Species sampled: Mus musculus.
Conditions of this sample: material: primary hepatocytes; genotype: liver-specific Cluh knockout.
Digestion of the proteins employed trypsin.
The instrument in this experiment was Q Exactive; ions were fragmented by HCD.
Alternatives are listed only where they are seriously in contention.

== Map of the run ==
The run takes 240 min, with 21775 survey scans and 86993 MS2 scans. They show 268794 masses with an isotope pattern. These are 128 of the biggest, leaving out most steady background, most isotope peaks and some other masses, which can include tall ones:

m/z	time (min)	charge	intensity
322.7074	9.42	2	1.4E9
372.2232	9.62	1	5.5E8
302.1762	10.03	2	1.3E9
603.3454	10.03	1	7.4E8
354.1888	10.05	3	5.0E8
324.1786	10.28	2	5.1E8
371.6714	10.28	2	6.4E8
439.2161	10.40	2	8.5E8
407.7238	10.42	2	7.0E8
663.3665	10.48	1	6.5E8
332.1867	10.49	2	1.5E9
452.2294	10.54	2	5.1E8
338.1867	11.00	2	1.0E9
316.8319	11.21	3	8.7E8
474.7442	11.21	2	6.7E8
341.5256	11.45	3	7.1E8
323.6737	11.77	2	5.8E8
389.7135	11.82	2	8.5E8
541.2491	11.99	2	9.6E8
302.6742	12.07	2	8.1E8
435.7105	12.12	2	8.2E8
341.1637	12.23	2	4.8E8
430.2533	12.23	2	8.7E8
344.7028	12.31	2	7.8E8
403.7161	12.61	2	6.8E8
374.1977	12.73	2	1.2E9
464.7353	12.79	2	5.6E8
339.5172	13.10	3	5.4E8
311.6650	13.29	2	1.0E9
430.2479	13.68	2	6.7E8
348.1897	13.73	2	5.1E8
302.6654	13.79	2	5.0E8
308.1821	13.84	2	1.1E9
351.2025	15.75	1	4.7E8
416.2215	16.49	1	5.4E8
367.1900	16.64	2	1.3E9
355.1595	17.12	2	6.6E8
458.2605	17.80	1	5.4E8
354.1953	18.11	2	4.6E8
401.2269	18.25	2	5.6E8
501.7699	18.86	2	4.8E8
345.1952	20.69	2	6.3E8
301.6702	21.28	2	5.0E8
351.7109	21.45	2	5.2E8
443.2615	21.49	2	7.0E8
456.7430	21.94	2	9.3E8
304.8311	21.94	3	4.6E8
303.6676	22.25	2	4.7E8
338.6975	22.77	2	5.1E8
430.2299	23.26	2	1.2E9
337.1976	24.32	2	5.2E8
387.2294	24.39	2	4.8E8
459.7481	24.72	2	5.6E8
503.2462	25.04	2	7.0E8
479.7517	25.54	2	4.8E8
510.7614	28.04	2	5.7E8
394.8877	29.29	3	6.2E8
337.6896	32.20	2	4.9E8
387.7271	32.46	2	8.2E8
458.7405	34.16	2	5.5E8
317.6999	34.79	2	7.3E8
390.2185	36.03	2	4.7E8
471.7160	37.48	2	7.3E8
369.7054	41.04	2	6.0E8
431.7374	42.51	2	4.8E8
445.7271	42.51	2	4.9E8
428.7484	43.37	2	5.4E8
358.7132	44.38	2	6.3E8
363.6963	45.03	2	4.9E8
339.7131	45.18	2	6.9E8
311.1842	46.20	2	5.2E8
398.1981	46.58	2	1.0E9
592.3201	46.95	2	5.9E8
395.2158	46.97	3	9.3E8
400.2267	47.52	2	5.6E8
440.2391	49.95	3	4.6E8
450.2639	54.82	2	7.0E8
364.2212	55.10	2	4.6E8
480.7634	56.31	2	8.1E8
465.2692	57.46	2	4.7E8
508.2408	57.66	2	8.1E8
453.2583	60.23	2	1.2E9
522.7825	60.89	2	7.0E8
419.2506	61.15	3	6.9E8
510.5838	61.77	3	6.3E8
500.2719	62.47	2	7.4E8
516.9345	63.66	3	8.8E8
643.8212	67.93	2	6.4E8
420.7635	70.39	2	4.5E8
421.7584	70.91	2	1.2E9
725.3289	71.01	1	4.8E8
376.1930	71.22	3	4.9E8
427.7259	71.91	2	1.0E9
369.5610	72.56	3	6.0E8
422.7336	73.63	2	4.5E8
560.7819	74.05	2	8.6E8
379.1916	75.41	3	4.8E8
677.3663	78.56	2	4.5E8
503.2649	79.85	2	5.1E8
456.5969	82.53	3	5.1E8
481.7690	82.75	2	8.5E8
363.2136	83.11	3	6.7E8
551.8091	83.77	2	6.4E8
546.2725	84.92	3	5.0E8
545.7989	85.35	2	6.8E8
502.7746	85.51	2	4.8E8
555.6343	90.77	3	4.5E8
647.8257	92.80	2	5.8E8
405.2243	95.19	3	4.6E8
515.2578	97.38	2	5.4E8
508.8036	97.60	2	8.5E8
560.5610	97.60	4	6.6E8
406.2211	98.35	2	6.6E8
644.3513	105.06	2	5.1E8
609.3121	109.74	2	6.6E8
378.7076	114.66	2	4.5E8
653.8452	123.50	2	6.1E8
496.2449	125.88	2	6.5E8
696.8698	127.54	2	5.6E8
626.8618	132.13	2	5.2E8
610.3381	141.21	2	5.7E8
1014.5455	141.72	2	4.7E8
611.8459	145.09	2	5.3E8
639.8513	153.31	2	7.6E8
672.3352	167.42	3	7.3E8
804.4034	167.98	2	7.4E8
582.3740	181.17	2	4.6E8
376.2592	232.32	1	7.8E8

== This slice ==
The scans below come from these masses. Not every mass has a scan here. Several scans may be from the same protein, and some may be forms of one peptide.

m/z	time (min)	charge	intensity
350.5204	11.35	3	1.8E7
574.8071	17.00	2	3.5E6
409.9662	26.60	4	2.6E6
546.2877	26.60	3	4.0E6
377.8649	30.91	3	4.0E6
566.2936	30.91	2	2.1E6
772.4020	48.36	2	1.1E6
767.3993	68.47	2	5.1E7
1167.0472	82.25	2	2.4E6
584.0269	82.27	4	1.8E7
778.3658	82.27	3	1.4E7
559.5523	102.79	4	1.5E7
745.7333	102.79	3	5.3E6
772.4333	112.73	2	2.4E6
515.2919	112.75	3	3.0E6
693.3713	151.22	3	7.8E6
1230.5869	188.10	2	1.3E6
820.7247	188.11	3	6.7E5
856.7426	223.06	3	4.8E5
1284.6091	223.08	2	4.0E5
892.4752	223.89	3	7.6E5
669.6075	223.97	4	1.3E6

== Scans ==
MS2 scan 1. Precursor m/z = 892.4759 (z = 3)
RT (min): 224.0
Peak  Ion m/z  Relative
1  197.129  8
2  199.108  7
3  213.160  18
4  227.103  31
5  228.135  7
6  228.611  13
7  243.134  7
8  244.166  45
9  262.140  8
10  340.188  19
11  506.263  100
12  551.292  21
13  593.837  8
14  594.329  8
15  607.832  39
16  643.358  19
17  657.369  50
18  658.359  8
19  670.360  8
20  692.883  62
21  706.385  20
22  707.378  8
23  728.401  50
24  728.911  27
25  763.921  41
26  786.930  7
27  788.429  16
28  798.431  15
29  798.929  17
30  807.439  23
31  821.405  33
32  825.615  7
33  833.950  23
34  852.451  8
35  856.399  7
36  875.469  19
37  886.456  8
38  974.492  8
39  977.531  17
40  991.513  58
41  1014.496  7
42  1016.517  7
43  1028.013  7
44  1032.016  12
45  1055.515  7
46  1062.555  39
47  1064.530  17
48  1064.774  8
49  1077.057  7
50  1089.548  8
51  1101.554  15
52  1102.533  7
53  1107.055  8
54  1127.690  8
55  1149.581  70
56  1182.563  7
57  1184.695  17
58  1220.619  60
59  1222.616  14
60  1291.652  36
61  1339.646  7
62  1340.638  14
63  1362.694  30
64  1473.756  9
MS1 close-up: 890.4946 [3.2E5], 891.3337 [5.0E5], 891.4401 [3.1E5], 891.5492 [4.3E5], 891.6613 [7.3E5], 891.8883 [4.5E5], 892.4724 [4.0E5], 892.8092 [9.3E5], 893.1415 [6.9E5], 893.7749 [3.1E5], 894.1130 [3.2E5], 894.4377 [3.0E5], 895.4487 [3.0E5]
Labelled peaks: 262.14 (y2+ +DK), 506.26 (y4+ +PF), 706.39 (y6+ +SL), 821.41 (y7+ +D), 991.51 (y9+ +VA), 1062.56 (y10+ +A), 1149.58 (y11+ +S), 1220.62 (y12+ +A), 1291.65 (y13+ +A), 1362.69 (y14+ +A), 852.45 (y17++ +ELV), 875.47 (b7+), 551.29 (b9++ +PE), 607.83 (b10++ +L), 657.37 (b11++ +V), 692.88 (b12++ +A), 728.40 (b13++ +A), 763.92 (b14++ +A), 807.44 (b15++ +S), 974.49 (y9-NH3+), 798.43 (b15-H2O++), 798.93 (b15-NH3++), 833.95 (b16-H2O++), 1077.06 (b21-NH3++), 199.11 (internal PE-CO), 213.16 (internal LV), 227.10 (internal PE), 243.13 (internal EL), 340.19 (internal PEL)
Peptide: KRNEFLSPELVAAASAVADSLPFDK - high
Protein: Small ribosomal subunit protein mS31 (Mrps31, Q61733)

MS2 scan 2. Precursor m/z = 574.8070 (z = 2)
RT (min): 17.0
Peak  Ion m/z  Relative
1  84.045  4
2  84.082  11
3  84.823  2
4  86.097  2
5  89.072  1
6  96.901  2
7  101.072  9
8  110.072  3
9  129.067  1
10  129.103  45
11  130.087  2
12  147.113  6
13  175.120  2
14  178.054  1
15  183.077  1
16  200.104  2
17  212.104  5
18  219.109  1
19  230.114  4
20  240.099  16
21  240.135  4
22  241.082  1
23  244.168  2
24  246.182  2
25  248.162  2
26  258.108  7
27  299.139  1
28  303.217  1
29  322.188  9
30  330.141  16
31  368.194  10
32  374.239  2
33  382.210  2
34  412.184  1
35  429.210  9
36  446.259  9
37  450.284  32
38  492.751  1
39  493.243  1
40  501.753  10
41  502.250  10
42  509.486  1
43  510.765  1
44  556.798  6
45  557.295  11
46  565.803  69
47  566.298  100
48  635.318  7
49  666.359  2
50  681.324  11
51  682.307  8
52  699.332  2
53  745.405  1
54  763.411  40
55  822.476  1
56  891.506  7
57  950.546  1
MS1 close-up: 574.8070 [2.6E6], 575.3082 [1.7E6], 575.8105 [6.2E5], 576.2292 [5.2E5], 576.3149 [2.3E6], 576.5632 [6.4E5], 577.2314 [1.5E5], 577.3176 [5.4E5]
Labelled peaks: 147.11 (y1+ +K), 303.22 (y2+ +R), 450.28 (y3+ +F), 666.36 (y5+ +TD), 763.41 (y6+ +P), 382.21 (y6++), 891.51 (y7+ +K), 446.26 (y7++), 258.11 (b2+ +QE), 699.33 (b6+), 501.75 (b8++ +FR), 129.10 (y1-H2O+), 130.09 (y1-NH3+), 745.41 (y6-H2O+), 240.10 (b2-H2O+), 241.08 (b2-NH3+), 368.19 (b3-H2O+), 681.32 (b6-H2O+), 682.31 (b6-NH3+), 492.75 (b8-H2O++), 493.24 (b8-NH3++), 101.07 (a1+), 230.11 (a2+), 565.80 (precursor-H2O++), 566.30 (precursor-NH3++), 84.05 (imm(E-H2O)), 84.08 (imm(K-NH3)), 502.25 (b8++ isotope)
Peptide: QEKPTDFRK - high
Protein: Small ribosomal subunit protein mS31 (Mrps31, Q61733)

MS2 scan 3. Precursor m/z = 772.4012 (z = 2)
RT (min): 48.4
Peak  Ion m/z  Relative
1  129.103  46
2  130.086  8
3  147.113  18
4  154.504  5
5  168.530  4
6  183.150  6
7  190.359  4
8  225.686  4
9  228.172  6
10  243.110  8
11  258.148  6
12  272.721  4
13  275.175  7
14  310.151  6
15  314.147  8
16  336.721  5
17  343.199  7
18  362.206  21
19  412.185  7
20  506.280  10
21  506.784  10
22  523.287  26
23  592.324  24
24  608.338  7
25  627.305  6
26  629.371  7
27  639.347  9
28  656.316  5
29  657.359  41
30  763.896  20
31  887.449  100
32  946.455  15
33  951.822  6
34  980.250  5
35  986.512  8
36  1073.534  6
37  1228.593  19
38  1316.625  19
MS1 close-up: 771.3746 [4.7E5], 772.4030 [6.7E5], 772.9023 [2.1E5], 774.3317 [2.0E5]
Labelled peaks: 147.11 (y1+ +K), 275.18 (y2+ +Q), 362.21 (y3+ +S), 887.45 (y8+), 986.51 (y9+ +V), 1073.53 (y10+ +S), 1316.63 (y12+ +DQ), 228.17 (b2+ +KV), 343.20 (b3+ +D), 657.36 (b6+ +QSV), 129.10 (y1-H2O+), 130.09 (y1-NH3+), 258.15 (y2-NH3+), 639.35 (b6-H2O+), 763.90 (precursor-NH3++)
Peptide: KVDQSVPAN[Deamidated]EISQK - fairly high
Protein: Small ribosomal subunit protein mS31 (Mrps31, Q61733)

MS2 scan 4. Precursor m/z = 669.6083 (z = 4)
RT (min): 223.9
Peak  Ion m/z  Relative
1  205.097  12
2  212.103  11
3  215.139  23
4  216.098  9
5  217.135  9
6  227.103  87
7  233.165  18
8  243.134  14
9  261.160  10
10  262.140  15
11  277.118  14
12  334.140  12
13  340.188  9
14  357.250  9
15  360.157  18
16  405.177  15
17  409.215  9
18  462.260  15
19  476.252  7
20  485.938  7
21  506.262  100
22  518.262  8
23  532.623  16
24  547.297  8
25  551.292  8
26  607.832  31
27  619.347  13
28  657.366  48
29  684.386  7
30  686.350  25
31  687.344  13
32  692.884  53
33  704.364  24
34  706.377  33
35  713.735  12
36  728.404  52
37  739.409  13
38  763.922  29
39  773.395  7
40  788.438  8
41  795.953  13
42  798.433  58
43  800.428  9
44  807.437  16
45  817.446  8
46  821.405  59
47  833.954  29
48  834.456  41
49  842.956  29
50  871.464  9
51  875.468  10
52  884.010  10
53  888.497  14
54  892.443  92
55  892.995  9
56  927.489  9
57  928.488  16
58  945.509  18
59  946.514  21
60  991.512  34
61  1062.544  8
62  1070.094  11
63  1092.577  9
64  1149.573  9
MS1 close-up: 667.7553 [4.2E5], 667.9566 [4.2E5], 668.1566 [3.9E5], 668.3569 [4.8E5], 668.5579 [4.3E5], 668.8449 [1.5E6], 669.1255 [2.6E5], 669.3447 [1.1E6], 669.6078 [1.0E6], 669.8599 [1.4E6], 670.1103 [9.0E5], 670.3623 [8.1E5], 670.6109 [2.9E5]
The same neutral mass as scan 1, in a different charge state and at about the same time. The peaks in common include that scan's b15++, y2+, y4+, y6+, y7+, y9+, y10+ and y11+.
Labelled peaks: 262.14 (y2+ +DK), 506.26 (y4+ +PF), 619.35 (y5+ +L), 706.38 (y6+ +S), 821.41 (y7+ +D), 892.44 (y8+ +A), 991.51 (y9+ +V), 1062.54 (y10+ +A), 1149.57 (y11+ +S), 788.44 (b6+), 875.47 (b7+ +S), 551.29 (b9++ +PE), 607.83 (b10++ +L), 657.37 (b11++ +V), 692.88 (b12++ +A), 462.26 (b12+++), 728.40 (b13++ +A), 485.94 (b13+++), 763.92 (b14++ +A), 807.44 (b15++ +S), 842.96 (b16++ +A), 798.43 (b15-H2O++), 833.95 (b16-H2O++), 215.14 (internal EL-CO), 227.10 (internal PE), 233.17 (internal FL-CO), 243.13 (internal EL), 261.16 (internal FL), 277.12 (internal EF), 340.19 (internal PEL), 360.16 (internal PFD), 834.46 (b16-H2O++ isotope)
Peptide: KRNEFLSPELVAAASAVADSLPFDK - high
Protein: Small ribosomal subunit protein mS31 (Mrps31, Q61733)

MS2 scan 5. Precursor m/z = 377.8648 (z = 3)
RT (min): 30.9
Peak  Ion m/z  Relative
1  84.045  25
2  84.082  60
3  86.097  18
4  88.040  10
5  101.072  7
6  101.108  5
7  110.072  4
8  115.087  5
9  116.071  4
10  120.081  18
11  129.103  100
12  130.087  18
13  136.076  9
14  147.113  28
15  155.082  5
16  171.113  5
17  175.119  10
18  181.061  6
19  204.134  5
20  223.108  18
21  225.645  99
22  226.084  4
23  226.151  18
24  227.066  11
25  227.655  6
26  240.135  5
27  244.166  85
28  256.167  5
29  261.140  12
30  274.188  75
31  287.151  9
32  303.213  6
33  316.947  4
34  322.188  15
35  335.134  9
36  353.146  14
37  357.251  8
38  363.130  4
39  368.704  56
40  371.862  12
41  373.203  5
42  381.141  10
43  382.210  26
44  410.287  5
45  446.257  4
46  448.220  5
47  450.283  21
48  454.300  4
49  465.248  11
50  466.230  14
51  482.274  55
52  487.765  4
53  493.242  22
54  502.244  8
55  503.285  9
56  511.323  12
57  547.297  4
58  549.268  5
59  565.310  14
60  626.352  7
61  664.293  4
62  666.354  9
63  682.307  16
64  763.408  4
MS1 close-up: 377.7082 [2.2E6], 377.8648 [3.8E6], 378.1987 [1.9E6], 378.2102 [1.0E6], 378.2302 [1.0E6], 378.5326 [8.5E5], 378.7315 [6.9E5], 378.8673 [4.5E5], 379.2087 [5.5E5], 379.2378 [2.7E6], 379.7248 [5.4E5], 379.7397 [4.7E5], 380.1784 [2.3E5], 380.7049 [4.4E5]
Against scan 2, the neutral mass is about 17.03 Da lighter. Recurring here: scan 2's y1+, y2+, y3+, y5+, y6+, y6++ and y7++. Shifted by that mass, divided by the ion's charge: scan 2's b6+ to 682.31, b8++ to 493.24.
Labelled peaks: 147.11 (y1+ +K), 303.21 (y2+ +R), 450.28 (y3+ +F), 225.65 (y3++), 565.31 (y4+ +D), 666.35 (y5+ +T), 763.41 (y6+ +P), 382.21 (y6++), 446.26 (y7++ +K), 466.23 (b4+), 682.31 (b6+ +TD), 493.24 (b8++ +FR), 129.10 (y1-H2O+), 130.09 (y1-NH3+), 547.30 (y4-H2O+), 373.20 (y6-H2O++), 448.22 (b4-H2O+), 549.27 (b5-H2O+), 664.29 (b6-H2O+), 84.05 (a1+), 371.86 (precursor-H2O+++), 84.08 (imm(K-NH3)), 88.04 (imm(D)), 101.07 (imm(Q)), 101.11 (imm(K)), 120.08 (imm(F))
Peptide: [Gln->pyro-Glu]-QEKPTDFRK - high
Protein: Small ribosomal subunit protein mS31 (Mrps31, Q61733)

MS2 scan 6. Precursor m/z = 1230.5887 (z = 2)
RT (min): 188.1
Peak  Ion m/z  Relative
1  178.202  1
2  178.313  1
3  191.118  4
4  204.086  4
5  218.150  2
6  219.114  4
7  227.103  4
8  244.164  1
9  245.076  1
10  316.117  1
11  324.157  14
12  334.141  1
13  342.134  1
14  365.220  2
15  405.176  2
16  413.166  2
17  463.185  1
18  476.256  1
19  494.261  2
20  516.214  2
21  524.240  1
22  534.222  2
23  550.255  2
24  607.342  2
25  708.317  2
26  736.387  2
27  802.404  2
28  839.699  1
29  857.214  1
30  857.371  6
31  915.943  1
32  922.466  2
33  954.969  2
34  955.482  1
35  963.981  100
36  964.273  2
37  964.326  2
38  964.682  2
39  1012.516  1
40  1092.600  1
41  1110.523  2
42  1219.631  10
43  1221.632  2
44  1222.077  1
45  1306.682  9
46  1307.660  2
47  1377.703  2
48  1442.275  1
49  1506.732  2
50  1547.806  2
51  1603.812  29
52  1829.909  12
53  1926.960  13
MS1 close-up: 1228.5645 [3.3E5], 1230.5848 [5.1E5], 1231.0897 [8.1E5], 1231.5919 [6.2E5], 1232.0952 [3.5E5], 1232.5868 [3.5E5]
Labelled peaks: 218.15 (y2+ +AK), 365.22 (y3+ +F), 494.26 (y4+ +E), 607.34 (y5+ +I), 736.39 (y6+ +E), 922.47 (y7+ +W), 1219.63 (y10+ +PSL), 1306.68 (y11+ +S), 1377.70 (y12+ +A), 1506.73 (y13+ +E), 1603.81 (y14+ +P), 802.40 (y14++), 1829.91 (y16+ +PE), 1926.96 (y17+ +P), 963.98 (y17++), 219.11 (b2+ +AF), 405.18 (b4+ +AD), 534.22 (b5+ +E), 857.37 (b8+ +PPE), 476.26 (y4-H2O+), 954.97 (y17-H2O++), 955.48 (y17-NH3++), 516.21 (b5-H2O+), 191.12 (a2+), 1222.08 (precursor-NH3++), 227.10 (internal EP), 245.08 (internal DE), 316.12 (internal ADE), 324.16 (internal EPP), 334.14 (internal FAD), 413.17 (internal ADEP), 463.19 (internal FADE), 524.24 (internal PEPEA), 550.26 (internal PPEPE)
Peptide: AFADEPPEPEASPSLWEIEFAK - high
Protein: Small ribosomal subunit protein mS31 (Mrps31, Q61733)

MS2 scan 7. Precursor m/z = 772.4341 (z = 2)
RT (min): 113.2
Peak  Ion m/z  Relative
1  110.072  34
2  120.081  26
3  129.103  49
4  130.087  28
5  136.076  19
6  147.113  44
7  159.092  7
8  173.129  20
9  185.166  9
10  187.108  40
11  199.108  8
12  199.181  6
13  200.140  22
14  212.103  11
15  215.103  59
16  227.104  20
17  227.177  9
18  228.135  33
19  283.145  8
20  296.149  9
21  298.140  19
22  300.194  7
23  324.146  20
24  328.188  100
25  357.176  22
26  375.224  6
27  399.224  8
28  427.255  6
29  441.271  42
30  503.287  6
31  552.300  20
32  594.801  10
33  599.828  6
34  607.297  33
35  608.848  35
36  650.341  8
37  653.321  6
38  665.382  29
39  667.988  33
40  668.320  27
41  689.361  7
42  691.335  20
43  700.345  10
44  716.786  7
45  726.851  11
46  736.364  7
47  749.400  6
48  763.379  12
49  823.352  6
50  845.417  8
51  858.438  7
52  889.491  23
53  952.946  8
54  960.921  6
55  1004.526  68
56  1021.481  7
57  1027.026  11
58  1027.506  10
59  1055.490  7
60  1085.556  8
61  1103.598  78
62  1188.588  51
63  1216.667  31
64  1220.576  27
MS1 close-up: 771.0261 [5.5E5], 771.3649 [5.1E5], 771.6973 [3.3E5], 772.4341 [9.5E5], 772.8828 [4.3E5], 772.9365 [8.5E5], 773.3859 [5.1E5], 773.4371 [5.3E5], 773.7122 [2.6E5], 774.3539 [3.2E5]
Labelled peaks: 147.11 (y1+ +K), 375.22 (y3+ +VE), 889.49 (y8+), 1004.53 (y9+ +D), 1103.60 (y10+ +V), 552.30 (y10++), 1216.67 (y11+ +I), 608.85 (y11++), 665.38 (y12++ +I), 215.10 (b2+ +DV), 328.19 (b3+ +I), 441.27 (b4+ +I), 129.10 (y1-H2O+), 130.09 (y1-NH3+), 599.83 (y11-H2O++), 187.11 (a2+), 300.19 (a3+), 199.18 (internal II-CO), 227.18 (internal II)
Peptide: DVIIVDSGKIEVEK - high
Protein: Peptidyl-prolyl cis-trans isomerase B (Ppib, P24369)

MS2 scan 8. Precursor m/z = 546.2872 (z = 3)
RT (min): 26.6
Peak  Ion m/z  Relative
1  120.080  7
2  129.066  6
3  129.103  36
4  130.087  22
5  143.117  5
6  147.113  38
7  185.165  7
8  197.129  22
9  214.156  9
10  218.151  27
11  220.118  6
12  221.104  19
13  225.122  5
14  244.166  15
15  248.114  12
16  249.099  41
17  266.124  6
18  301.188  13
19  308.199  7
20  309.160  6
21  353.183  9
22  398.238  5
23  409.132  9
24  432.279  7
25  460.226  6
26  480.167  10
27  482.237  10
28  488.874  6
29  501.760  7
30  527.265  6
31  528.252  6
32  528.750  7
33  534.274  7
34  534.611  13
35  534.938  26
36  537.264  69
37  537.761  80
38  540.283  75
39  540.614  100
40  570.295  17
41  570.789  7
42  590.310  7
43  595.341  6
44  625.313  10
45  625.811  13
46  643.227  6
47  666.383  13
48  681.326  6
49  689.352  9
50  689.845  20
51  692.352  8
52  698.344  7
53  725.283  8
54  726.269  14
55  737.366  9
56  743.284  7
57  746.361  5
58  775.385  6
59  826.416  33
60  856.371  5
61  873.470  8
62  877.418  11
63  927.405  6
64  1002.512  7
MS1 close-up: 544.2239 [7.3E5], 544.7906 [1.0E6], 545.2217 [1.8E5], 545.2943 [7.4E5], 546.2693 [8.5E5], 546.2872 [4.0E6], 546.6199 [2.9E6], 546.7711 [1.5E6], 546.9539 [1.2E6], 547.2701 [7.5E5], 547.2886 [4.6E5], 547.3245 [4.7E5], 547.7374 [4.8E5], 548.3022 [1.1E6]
Labelled peaks: 147.11 (y1+ +K), 308.20 (y5++), 873.47 (y7+ +EE), 1002.51 (y8+ +E), 501.76 (y8++), 570.30 (y9++ +H), 698.34 (y11++ +QQ), 129.10 (y1-H2O+), 130.09 (y1-NH3+), 625.31 (y10-H2O++), 625.81 (y10-NH3++), 689.35 (y11-H2O++), 225.12 (b2-NH3+), 353.18 (b3-NH3+), 309.16 (b5-H2O++), 746.36 (b6-H2O+), 214.16 (a2+), 540.28 (precursor-H2O+++), 540.61 (precursor-H2O+++ isotope)
Peptide: QLQQHEEELRAQK - high
Protein: Small ribosomal subunit protein mS31 (Mrps31, Q61733)

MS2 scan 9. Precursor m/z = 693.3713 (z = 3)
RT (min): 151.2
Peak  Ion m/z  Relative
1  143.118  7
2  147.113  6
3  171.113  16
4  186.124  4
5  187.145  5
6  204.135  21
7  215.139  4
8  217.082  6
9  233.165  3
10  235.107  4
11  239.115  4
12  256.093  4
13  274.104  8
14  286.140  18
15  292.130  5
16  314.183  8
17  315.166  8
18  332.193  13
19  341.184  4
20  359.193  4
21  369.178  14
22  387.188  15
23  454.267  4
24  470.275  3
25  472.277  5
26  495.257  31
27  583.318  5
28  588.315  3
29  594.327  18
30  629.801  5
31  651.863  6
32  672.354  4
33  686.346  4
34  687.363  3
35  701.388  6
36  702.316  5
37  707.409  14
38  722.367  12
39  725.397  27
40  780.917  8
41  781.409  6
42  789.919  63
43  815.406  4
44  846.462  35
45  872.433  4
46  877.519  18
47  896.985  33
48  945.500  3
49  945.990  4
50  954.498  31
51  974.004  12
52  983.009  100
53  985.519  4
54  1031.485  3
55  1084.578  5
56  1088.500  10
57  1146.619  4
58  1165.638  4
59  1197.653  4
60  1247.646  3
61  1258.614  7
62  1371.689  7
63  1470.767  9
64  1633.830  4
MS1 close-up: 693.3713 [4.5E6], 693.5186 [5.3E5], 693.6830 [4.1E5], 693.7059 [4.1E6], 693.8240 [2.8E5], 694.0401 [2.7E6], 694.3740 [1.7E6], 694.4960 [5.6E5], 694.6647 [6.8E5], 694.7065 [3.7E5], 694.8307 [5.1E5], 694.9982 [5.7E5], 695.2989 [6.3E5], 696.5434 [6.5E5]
Labelled peaks: none
Peptide: no reliable match

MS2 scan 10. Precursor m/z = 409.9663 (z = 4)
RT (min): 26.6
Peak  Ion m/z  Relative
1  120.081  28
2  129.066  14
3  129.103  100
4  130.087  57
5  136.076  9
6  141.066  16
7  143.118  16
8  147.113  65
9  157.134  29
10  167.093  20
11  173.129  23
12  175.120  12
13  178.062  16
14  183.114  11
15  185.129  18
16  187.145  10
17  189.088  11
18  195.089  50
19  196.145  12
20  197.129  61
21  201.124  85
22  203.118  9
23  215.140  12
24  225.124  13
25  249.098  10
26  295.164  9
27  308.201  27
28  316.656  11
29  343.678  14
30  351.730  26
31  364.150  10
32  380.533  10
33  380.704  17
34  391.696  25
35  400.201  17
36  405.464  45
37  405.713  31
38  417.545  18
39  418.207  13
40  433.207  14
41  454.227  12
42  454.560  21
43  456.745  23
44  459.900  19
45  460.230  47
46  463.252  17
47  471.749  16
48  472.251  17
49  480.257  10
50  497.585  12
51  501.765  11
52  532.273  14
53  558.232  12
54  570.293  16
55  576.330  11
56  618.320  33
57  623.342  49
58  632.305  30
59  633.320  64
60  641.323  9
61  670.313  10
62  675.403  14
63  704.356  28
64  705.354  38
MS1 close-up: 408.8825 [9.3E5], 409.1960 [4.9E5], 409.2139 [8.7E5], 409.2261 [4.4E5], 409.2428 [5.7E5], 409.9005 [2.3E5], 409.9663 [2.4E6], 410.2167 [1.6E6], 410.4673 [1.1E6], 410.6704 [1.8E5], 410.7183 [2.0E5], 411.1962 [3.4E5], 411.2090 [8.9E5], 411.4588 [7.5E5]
Same neutral mass as scan 8, in a different charge state and at about the same time. Recurring here: that scan's y1+, y5++, y8++ and y9++.
Labelled peaks: 147.11 (y1+ +K), 308.20 (y5++), 501.77 (y8++ +EEE), 570.29 (y9++ +H), 380.53 (y9+++), 497.59 (b12+++), 129.10 (y1-H2O+), 130.09 (y1-NH3+), 225.12 (b2-NH3+), 480.26 (b4-H2O+), 405.46 (precursor-H2O++++), 405.71 (precursor-NH3++++)
Peptide: QLQQHEEELRAQK - fairly high
Protein: Small ribosomal subunit protein mS31 (Mrps31, Q61733)

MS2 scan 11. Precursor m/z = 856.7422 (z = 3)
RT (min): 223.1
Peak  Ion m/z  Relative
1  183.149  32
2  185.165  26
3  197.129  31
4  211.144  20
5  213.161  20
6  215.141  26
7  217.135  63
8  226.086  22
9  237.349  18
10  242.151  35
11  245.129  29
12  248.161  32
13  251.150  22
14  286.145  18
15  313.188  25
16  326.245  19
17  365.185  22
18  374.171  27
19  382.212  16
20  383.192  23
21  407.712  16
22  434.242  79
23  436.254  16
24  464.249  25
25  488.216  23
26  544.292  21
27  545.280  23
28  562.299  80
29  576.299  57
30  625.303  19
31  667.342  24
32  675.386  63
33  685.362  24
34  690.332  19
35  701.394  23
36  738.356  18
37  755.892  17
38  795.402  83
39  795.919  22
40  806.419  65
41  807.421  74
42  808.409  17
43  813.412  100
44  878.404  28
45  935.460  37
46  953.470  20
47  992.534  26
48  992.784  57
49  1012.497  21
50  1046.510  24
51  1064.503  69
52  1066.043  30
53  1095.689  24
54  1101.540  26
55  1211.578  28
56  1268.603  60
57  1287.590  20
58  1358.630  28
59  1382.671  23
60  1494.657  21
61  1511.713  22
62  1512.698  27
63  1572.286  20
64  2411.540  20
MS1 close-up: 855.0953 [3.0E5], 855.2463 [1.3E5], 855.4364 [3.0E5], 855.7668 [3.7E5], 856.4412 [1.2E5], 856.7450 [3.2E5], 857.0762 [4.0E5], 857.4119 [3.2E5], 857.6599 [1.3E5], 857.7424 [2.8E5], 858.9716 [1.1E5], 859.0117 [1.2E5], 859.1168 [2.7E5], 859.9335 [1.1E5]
Labelled peaks: 248.16 (y2+ +TK), 434.24 (y3+ +W), 562.30 (y4+ +Q), 675.39 (y5+ +I), 806.42 (y6+ +M), 935.46 (y7+ +E), 1064.50 (y8+ +E), 1211.58 (y9+ +F), 1268.60 (y10+ +G), 878.40 (y14++), 242.15 (b2+ +QL), 313.19 (b3+ +A), 685.36 (b7+), 813.41 (b8+ +Q), 544.29 (y4-H2O+), 545.28 (y4-NH3+), 1046.51 (y8-H2O+), 1494.66 (y12-NH3+), 382.21 (b4-H2O+), 383.19 (b4-NH3+), 667.34 (b7-H2O+), 795.40 (b8-H2O+), 217.14 (internal PF-CO), 245.13 (internal PF), 374.17 (internal PFE), 488.22 (internal DQPF)
Peptide: QLASVADQPFENGFEEMIQWTK - high
Protein: Small ribosomal subunit protein mS31 (Mrps31, Q61733)

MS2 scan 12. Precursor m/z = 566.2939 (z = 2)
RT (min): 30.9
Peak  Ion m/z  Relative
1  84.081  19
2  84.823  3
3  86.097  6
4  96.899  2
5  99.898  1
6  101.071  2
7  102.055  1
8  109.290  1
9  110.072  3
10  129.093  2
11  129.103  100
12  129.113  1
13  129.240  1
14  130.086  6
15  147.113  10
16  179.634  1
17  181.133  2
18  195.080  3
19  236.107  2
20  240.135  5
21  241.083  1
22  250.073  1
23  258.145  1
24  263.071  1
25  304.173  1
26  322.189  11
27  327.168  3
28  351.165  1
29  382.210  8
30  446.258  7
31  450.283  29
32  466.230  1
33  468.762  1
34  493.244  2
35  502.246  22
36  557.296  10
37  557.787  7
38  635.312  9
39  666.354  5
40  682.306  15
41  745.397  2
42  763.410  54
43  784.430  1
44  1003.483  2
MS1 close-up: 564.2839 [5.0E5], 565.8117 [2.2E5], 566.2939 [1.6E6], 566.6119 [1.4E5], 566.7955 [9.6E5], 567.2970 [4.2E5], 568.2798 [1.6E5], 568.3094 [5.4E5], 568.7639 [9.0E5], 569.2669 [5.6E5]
Same neutral mass as scan 5, in a different charge state and at about the same time. The peaks in common include scan 5's b6+, b8++, y1+, y3+, y5+, y6+, y6++ and y7++.
Labelled peaks: 147.11 (y1+ +K), 450.28 (y3+ +FR), 666.35 (y5+ +TD), 763.41 (y6+ +P), 382.21 (y6++), 446.26 (y7++ +K), 241.08 (b2+ +[Gln->pyro-Glu]-QE), 466.23 (b4+ +KP), 682.31 (b6+ +TD), 493.24 (b8++ +FR), 129.10 (y1-H2O+), 130.09 (y1-NH3+), 745.40 (y6-H2O+), 351.17 (b3-H2O+), 557.30 (precursor-H2O++), 557.79 (precursor-NH3++), 240.14 (internal EK-H2O), 258.15 (internal EK), 84.08 (imm(K-NH3)), 101.07 (imm(Q)), 102.06 (imm(E)), 129.11 (imm(R))
Peptide: [Gln->pyro-Glu]-QEKPTDFRK - high
Protein: Small ribosomal subunit protein mS31 (Mrps31, Q61733)

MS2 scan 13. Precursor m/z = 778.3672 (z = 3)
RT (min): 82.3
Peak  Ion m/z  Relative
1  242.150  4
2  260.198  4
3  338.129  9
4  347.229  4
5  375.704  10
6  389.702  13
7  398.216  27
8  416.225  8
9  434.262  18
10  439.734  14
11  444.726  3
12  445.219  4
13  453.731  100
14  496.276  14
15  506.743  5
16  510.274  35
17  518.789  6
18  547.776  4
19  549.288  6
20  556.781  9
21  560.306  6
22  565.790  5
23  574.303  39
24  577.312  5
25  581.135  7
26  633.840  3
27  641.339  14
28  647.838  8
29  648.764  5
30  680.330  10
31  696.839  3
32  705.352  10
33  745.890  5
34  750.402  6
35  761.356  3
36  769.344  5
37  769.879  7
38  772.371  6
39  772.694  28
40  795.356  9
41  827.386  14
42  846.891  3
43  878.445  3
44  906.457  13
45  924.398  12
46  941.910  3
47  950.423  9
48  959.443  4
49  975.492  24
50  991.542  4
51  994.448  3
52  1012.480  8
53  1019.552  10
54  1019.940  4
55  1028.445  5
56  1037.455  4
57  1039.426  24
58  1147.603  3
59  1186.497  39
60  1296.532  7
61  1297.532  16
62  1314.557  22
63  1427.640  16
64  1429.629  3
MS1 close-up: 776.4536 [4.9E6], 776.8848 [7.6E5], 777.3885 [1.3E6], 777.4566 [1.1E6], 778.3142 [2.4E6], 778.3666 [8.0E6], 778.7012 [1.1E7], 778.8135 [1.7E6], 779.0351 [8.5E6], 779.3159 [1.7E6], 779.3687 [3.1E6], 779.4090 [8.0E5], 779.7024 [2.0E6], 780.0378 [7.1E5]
Labelled peaks: 260.20 (y2+ +LK), 347.23 (y3+ +S), 434.26 (y4+ +S), 549.29 (y5+ +D), 680.33 (y6+ +M), 795.36 (y7+ +D), 924.40 (y8+ +E), 1039.43 (y9+ +D), 1186.50 (y10+ +F), 1314.56 (y11+ +Q), 1427.64 (y12+ +I), 846.89 (y14++ +HQ), 959.44 (y16++ +PQ), 416.23 (b4+), 641.34 (b6+ +PQ), 389.70 (b7++ +H), 906.46 (b8+ +Q), 453.73 (b8++), 510.27 (b9++ +I), 1147.60 (b10+ +Q), 574.30 (b10++), 647.84 (b11++ +F), 705.35 (b12++ +D), 769.88 (b13++ +E), 827.39 (b14++ +D), 950.42 (b16++ +MD), 1037.46 (b18++ +SS), 1297.53 (y11-NH3+), 769.34 (y13-H2O++), 398.22 (b4-H2O+), 444.73 (b8-H2O++), 445.22 (b8-NH3++), 565.79 (b10-NH3++), 696.84 (b12-NH3++), 941.91 (b16-NH3++), 1028.45 (b18-H2O++), 772.37 (precursor-H2O+++), 772.69 (precursor-NH3+++), 242.15 (internal QI)
Peptide: ASTRPQHQIQFDEDMDSSLK - high
Protein: Small ribosomal subunit protein mS31 (Mrps31, Q61733)

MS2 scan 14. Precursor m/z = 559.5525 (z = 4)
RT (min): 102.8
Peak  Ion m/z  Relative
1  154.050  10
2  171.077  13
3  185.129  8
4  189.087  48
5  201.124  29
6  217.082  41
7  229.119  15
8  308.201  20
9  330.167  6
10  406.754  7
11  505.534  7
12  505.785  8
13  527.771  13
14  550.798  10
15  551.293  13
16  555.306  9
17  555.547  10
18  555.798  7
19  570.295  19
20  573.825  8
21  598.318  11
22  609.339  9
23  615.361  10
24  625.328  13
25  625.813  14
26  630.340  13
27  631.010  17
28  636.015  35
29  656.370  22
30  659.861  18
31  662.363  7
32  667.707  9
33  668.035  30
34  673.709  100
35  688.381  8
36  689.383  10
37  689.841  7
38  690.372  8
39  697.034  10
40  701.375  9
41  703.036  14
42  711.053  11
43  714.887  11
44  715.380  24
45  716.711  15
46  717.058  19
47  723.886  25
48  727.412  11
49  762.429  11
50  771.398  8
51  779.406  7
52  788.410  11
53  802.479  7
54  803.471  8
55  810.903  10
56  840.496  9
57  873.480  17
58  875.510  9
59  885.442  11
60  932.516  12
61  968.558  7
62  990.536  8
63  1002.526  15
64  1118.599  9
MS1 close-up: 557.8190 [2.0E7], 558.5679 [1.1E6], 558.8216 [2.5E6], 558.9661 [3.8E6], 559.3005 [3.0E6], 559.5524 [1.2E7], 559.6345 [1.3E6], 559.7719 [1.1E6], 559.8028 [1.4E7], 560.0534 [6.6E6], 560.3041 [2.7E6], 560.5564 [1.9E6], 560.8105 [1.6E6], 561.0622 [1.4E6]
Against scan 8, this peptide measures about 598.34 Da heavier. Shared peaks include that scan's y5++, y7+, y8+ and y9++.
Labelled peaks: 308.20 (y5++), 873.48 (y7+ +EE), 1002.53 (y8+ +E), 570.30 (y9++ +H), 598.32 (y14+++), 636.02 (y15+++ +L), 673.71 (y16+++ +L), 505.53 (y16++++), 217.08 (b2+ +SE), 330.17 (b3+ +L), 727.41 (b6+ +LRQ), 840.50 (b7+ +L), 968.56 (b8+ +Q), 810.90 (b13++), 697.03 (b17+++), 625.81 (y10-NH3++), 689.84 (y11-NH3++), 189.09 (a2+), 505.79 (y16++++ isotope)
Peptide: SELLRQLQQHEEELRAQK - high
Protein: Small ribosomal subunit protein mS31 (Mrps31, Q61733)

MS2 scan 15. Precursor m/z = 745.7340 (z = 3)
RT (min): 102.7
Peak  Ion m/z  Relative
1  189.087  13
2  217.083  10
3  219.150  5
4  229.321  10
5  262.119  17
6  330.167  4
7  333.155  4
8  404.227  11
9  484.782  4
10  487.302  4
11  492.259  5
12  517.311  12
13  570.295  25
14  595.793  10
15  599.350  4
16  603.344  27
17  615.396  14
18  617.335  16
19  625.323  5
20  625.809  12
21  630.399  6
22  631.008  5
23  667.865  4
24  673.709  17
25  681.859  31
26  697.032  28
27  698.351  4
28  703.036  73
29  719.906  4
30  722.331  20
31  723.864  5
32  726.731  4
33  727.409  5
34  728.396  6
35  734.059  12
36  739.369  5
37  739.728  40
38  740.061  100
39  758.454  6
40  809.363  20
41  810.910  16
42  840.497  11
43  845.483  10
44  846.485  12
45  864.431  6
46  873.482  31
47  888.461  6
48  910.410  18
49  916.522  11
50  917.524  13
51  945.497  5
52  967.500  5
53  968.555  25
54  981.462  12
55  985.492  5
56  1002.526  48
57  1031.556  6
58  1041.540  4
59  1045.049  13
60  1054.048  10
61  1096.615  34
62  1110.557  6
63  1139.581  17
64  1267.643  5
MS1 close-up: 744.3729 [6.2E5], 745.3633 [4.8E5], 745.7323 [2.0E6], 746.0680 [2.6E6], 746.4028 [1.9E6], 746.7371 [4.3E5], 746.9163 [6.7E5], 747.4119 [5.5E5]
Same neutral mass as scan 14, at another charge and at about the same time. Recurring here: that scan's b6+, b7+, b8+, b13++, y7+, y8+, y9++ and y16+++.
Labelled peaks: 615.40 (y5+), 873.48 (y7+ +EE), 1002.53 (y8+ +E), 1139.58 (y9+ +H), 570.30 (y9++), 1267.64 (y10+ +Q), 698.35 (y11++ +Q), 673.71 (y16+++), 217.08 (b2+ +SE), 330.17 (b3+ +L), 599.35 (b5+ +LR), 727.41 (b6+ +Q), 840.50 (b7+ +L), 968.56 (b8+ +Q), 484.78 (b8++), 1096.62 (b9+ +Q), 617.34 (b10++ +H), 681.86 (b11++ +E), 810.91 (b13++ +EE), 945.50 (b15++ +LR), 1045.05 (b17++ +AQ), 985.49 (y8-NH3+), 625.32 (y10-H2O++), 625.81 (y10-NH3++), 888.46 (y14-NH3++), 189.09 (a2+), 739.73 (precursor-H2O+++), 740.06 (precursor-NH3+++)
Peptide: SELLRQLQQHEEELRAQK - high
Protein: Small ribosomal subunit protein mS31 (Mrps31, Q61733)

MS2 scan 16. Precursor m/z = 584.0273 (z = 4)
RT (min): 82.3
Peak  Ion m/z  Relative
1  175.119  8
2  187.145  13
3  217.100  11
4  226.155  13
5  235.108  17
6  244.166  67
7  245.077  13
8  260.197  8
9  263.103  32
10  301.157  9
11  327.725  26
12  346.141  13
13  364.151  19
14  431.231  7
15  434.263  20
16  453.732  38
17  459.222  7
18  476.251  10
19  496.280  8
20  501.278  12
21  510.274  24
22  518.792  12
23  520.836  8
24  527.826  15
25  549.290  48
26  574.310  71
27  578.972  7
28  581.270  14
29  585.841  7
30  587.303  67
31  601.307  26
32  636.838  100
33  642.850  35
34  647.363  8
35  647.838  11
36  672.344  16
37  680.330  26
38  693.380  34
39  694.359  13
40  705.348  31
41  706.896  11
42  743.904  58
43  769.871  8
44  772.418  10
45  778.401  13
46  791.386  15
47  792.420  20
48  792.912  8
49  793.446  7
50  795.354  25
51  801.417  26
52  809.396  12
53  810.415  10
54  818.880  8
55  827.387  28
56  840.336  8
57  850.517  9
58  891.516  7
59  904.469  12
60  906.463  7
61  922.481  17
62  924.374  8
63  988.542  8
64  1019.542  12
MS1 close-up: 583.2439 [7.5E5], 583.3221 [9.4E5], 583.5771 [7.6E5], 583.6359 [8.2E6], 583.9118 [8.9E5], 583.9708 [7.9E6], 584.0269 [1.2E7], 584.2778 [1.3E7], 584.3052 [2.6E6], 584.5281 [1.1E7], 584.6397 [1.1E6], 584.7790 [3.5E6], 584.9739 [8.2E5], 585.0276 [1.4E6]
The same neutral mass as scan 13, at another charge and at about the same time. Recurring here: scan 13's b12++, b13++, b14++, y2+, y4+, y5+, y6+ and y7+.
Labelled peaks: 260.20 (y2+ +LK), 434.26 (y4+ +SS), 549.29 (y5+ +D), 680.33 (y6+ +M), 795.35 (y7+ +D), 778.40 (b7+), 906.46 (b8+ +Q), 453.73 (b8++), 1019.54 (b9+ +I), 510.27 (b9++), 574.31 (b10++ +Q), 647.84 (b11++ +F), 705.35 (b12++ +D), 769.87 (b13++ +E), 827.39 (b14++ +D), 818.88 (b14-NH3++)
Peptide: ASTRPQHQIQFDEDMDSSLK - high
Protein: Small ribosomal subunit protein mS31 (Mrps31, Q61733)

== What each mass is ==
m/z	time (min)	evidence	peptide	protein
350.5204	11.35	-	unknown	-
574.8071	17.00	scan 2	QEKPTDFRK	Mrps31
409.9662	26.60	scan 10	QLQQHEEELRAQK	Mrps31
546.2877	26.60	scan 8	QLQQHEEELRAQK	Mrps31
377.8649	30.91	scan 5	[Gln->pyro-Glu]-QEKPTDFRK	Mrps31
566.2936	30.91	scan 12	[Gln->pyro-Glu]-QEKPTDFRK	Mrps31
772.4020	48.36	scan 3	KVDQSVPAN[Deamidated]EISQK	Mrps31
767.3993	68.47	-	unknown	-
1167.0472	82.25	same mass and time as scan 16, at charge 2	ASTRPQHQIQFDEDMDSSLK	Mrps31
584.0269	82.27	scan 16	ASTRPQHQIQFDEDMDSSLK	Mrps31
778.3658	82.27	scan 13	ASTRPQHQIQFDEDMDSSLK	Mrps31
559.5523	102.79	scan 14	SELLRQLQQHEEELRAQK	Mrps31
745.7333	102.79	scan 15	SELLRQLQQHEEELRAQK	Mrps31
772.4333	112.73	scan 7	DVIIVDSGKIEVEK	Ppib
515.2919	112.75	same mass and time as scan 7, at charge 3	DVIIVDSGKIEVEK	Ppib
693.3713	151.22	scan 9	unknown	-
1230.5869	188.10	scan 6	AFADEPPEPEASPSLWEIEFAK	Mrps31
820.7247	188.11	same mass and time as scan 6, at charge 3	AFADEPPEPEASPSLWEIEFAK	Mrps31
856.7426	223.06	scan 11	QLASVADQPFENGFEEMIQWTK	Mrps31
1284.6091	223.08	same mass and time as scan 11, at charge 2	QLASVADQPFENGFEEMIQWTK	Mrps31
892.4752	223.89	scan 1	KRNEFLSPELVAAASAVADSLPFDK	Mrps31
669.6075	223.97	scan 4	KRNEFLSPELVAAASAVADSLPFDK	Mrps31

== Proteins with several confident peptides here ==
- Scans 1, 2, 3, 4, 5, 6, 8, 10, 11, 12, 13, 14, 15 and 16: 8 peptides of Small ribosomal subunit protein mS31 (Mrps31, Q61733). These scans cover residues 59-72, 135-159, 164-181, 207-235 and 252-295 of its 384 residues.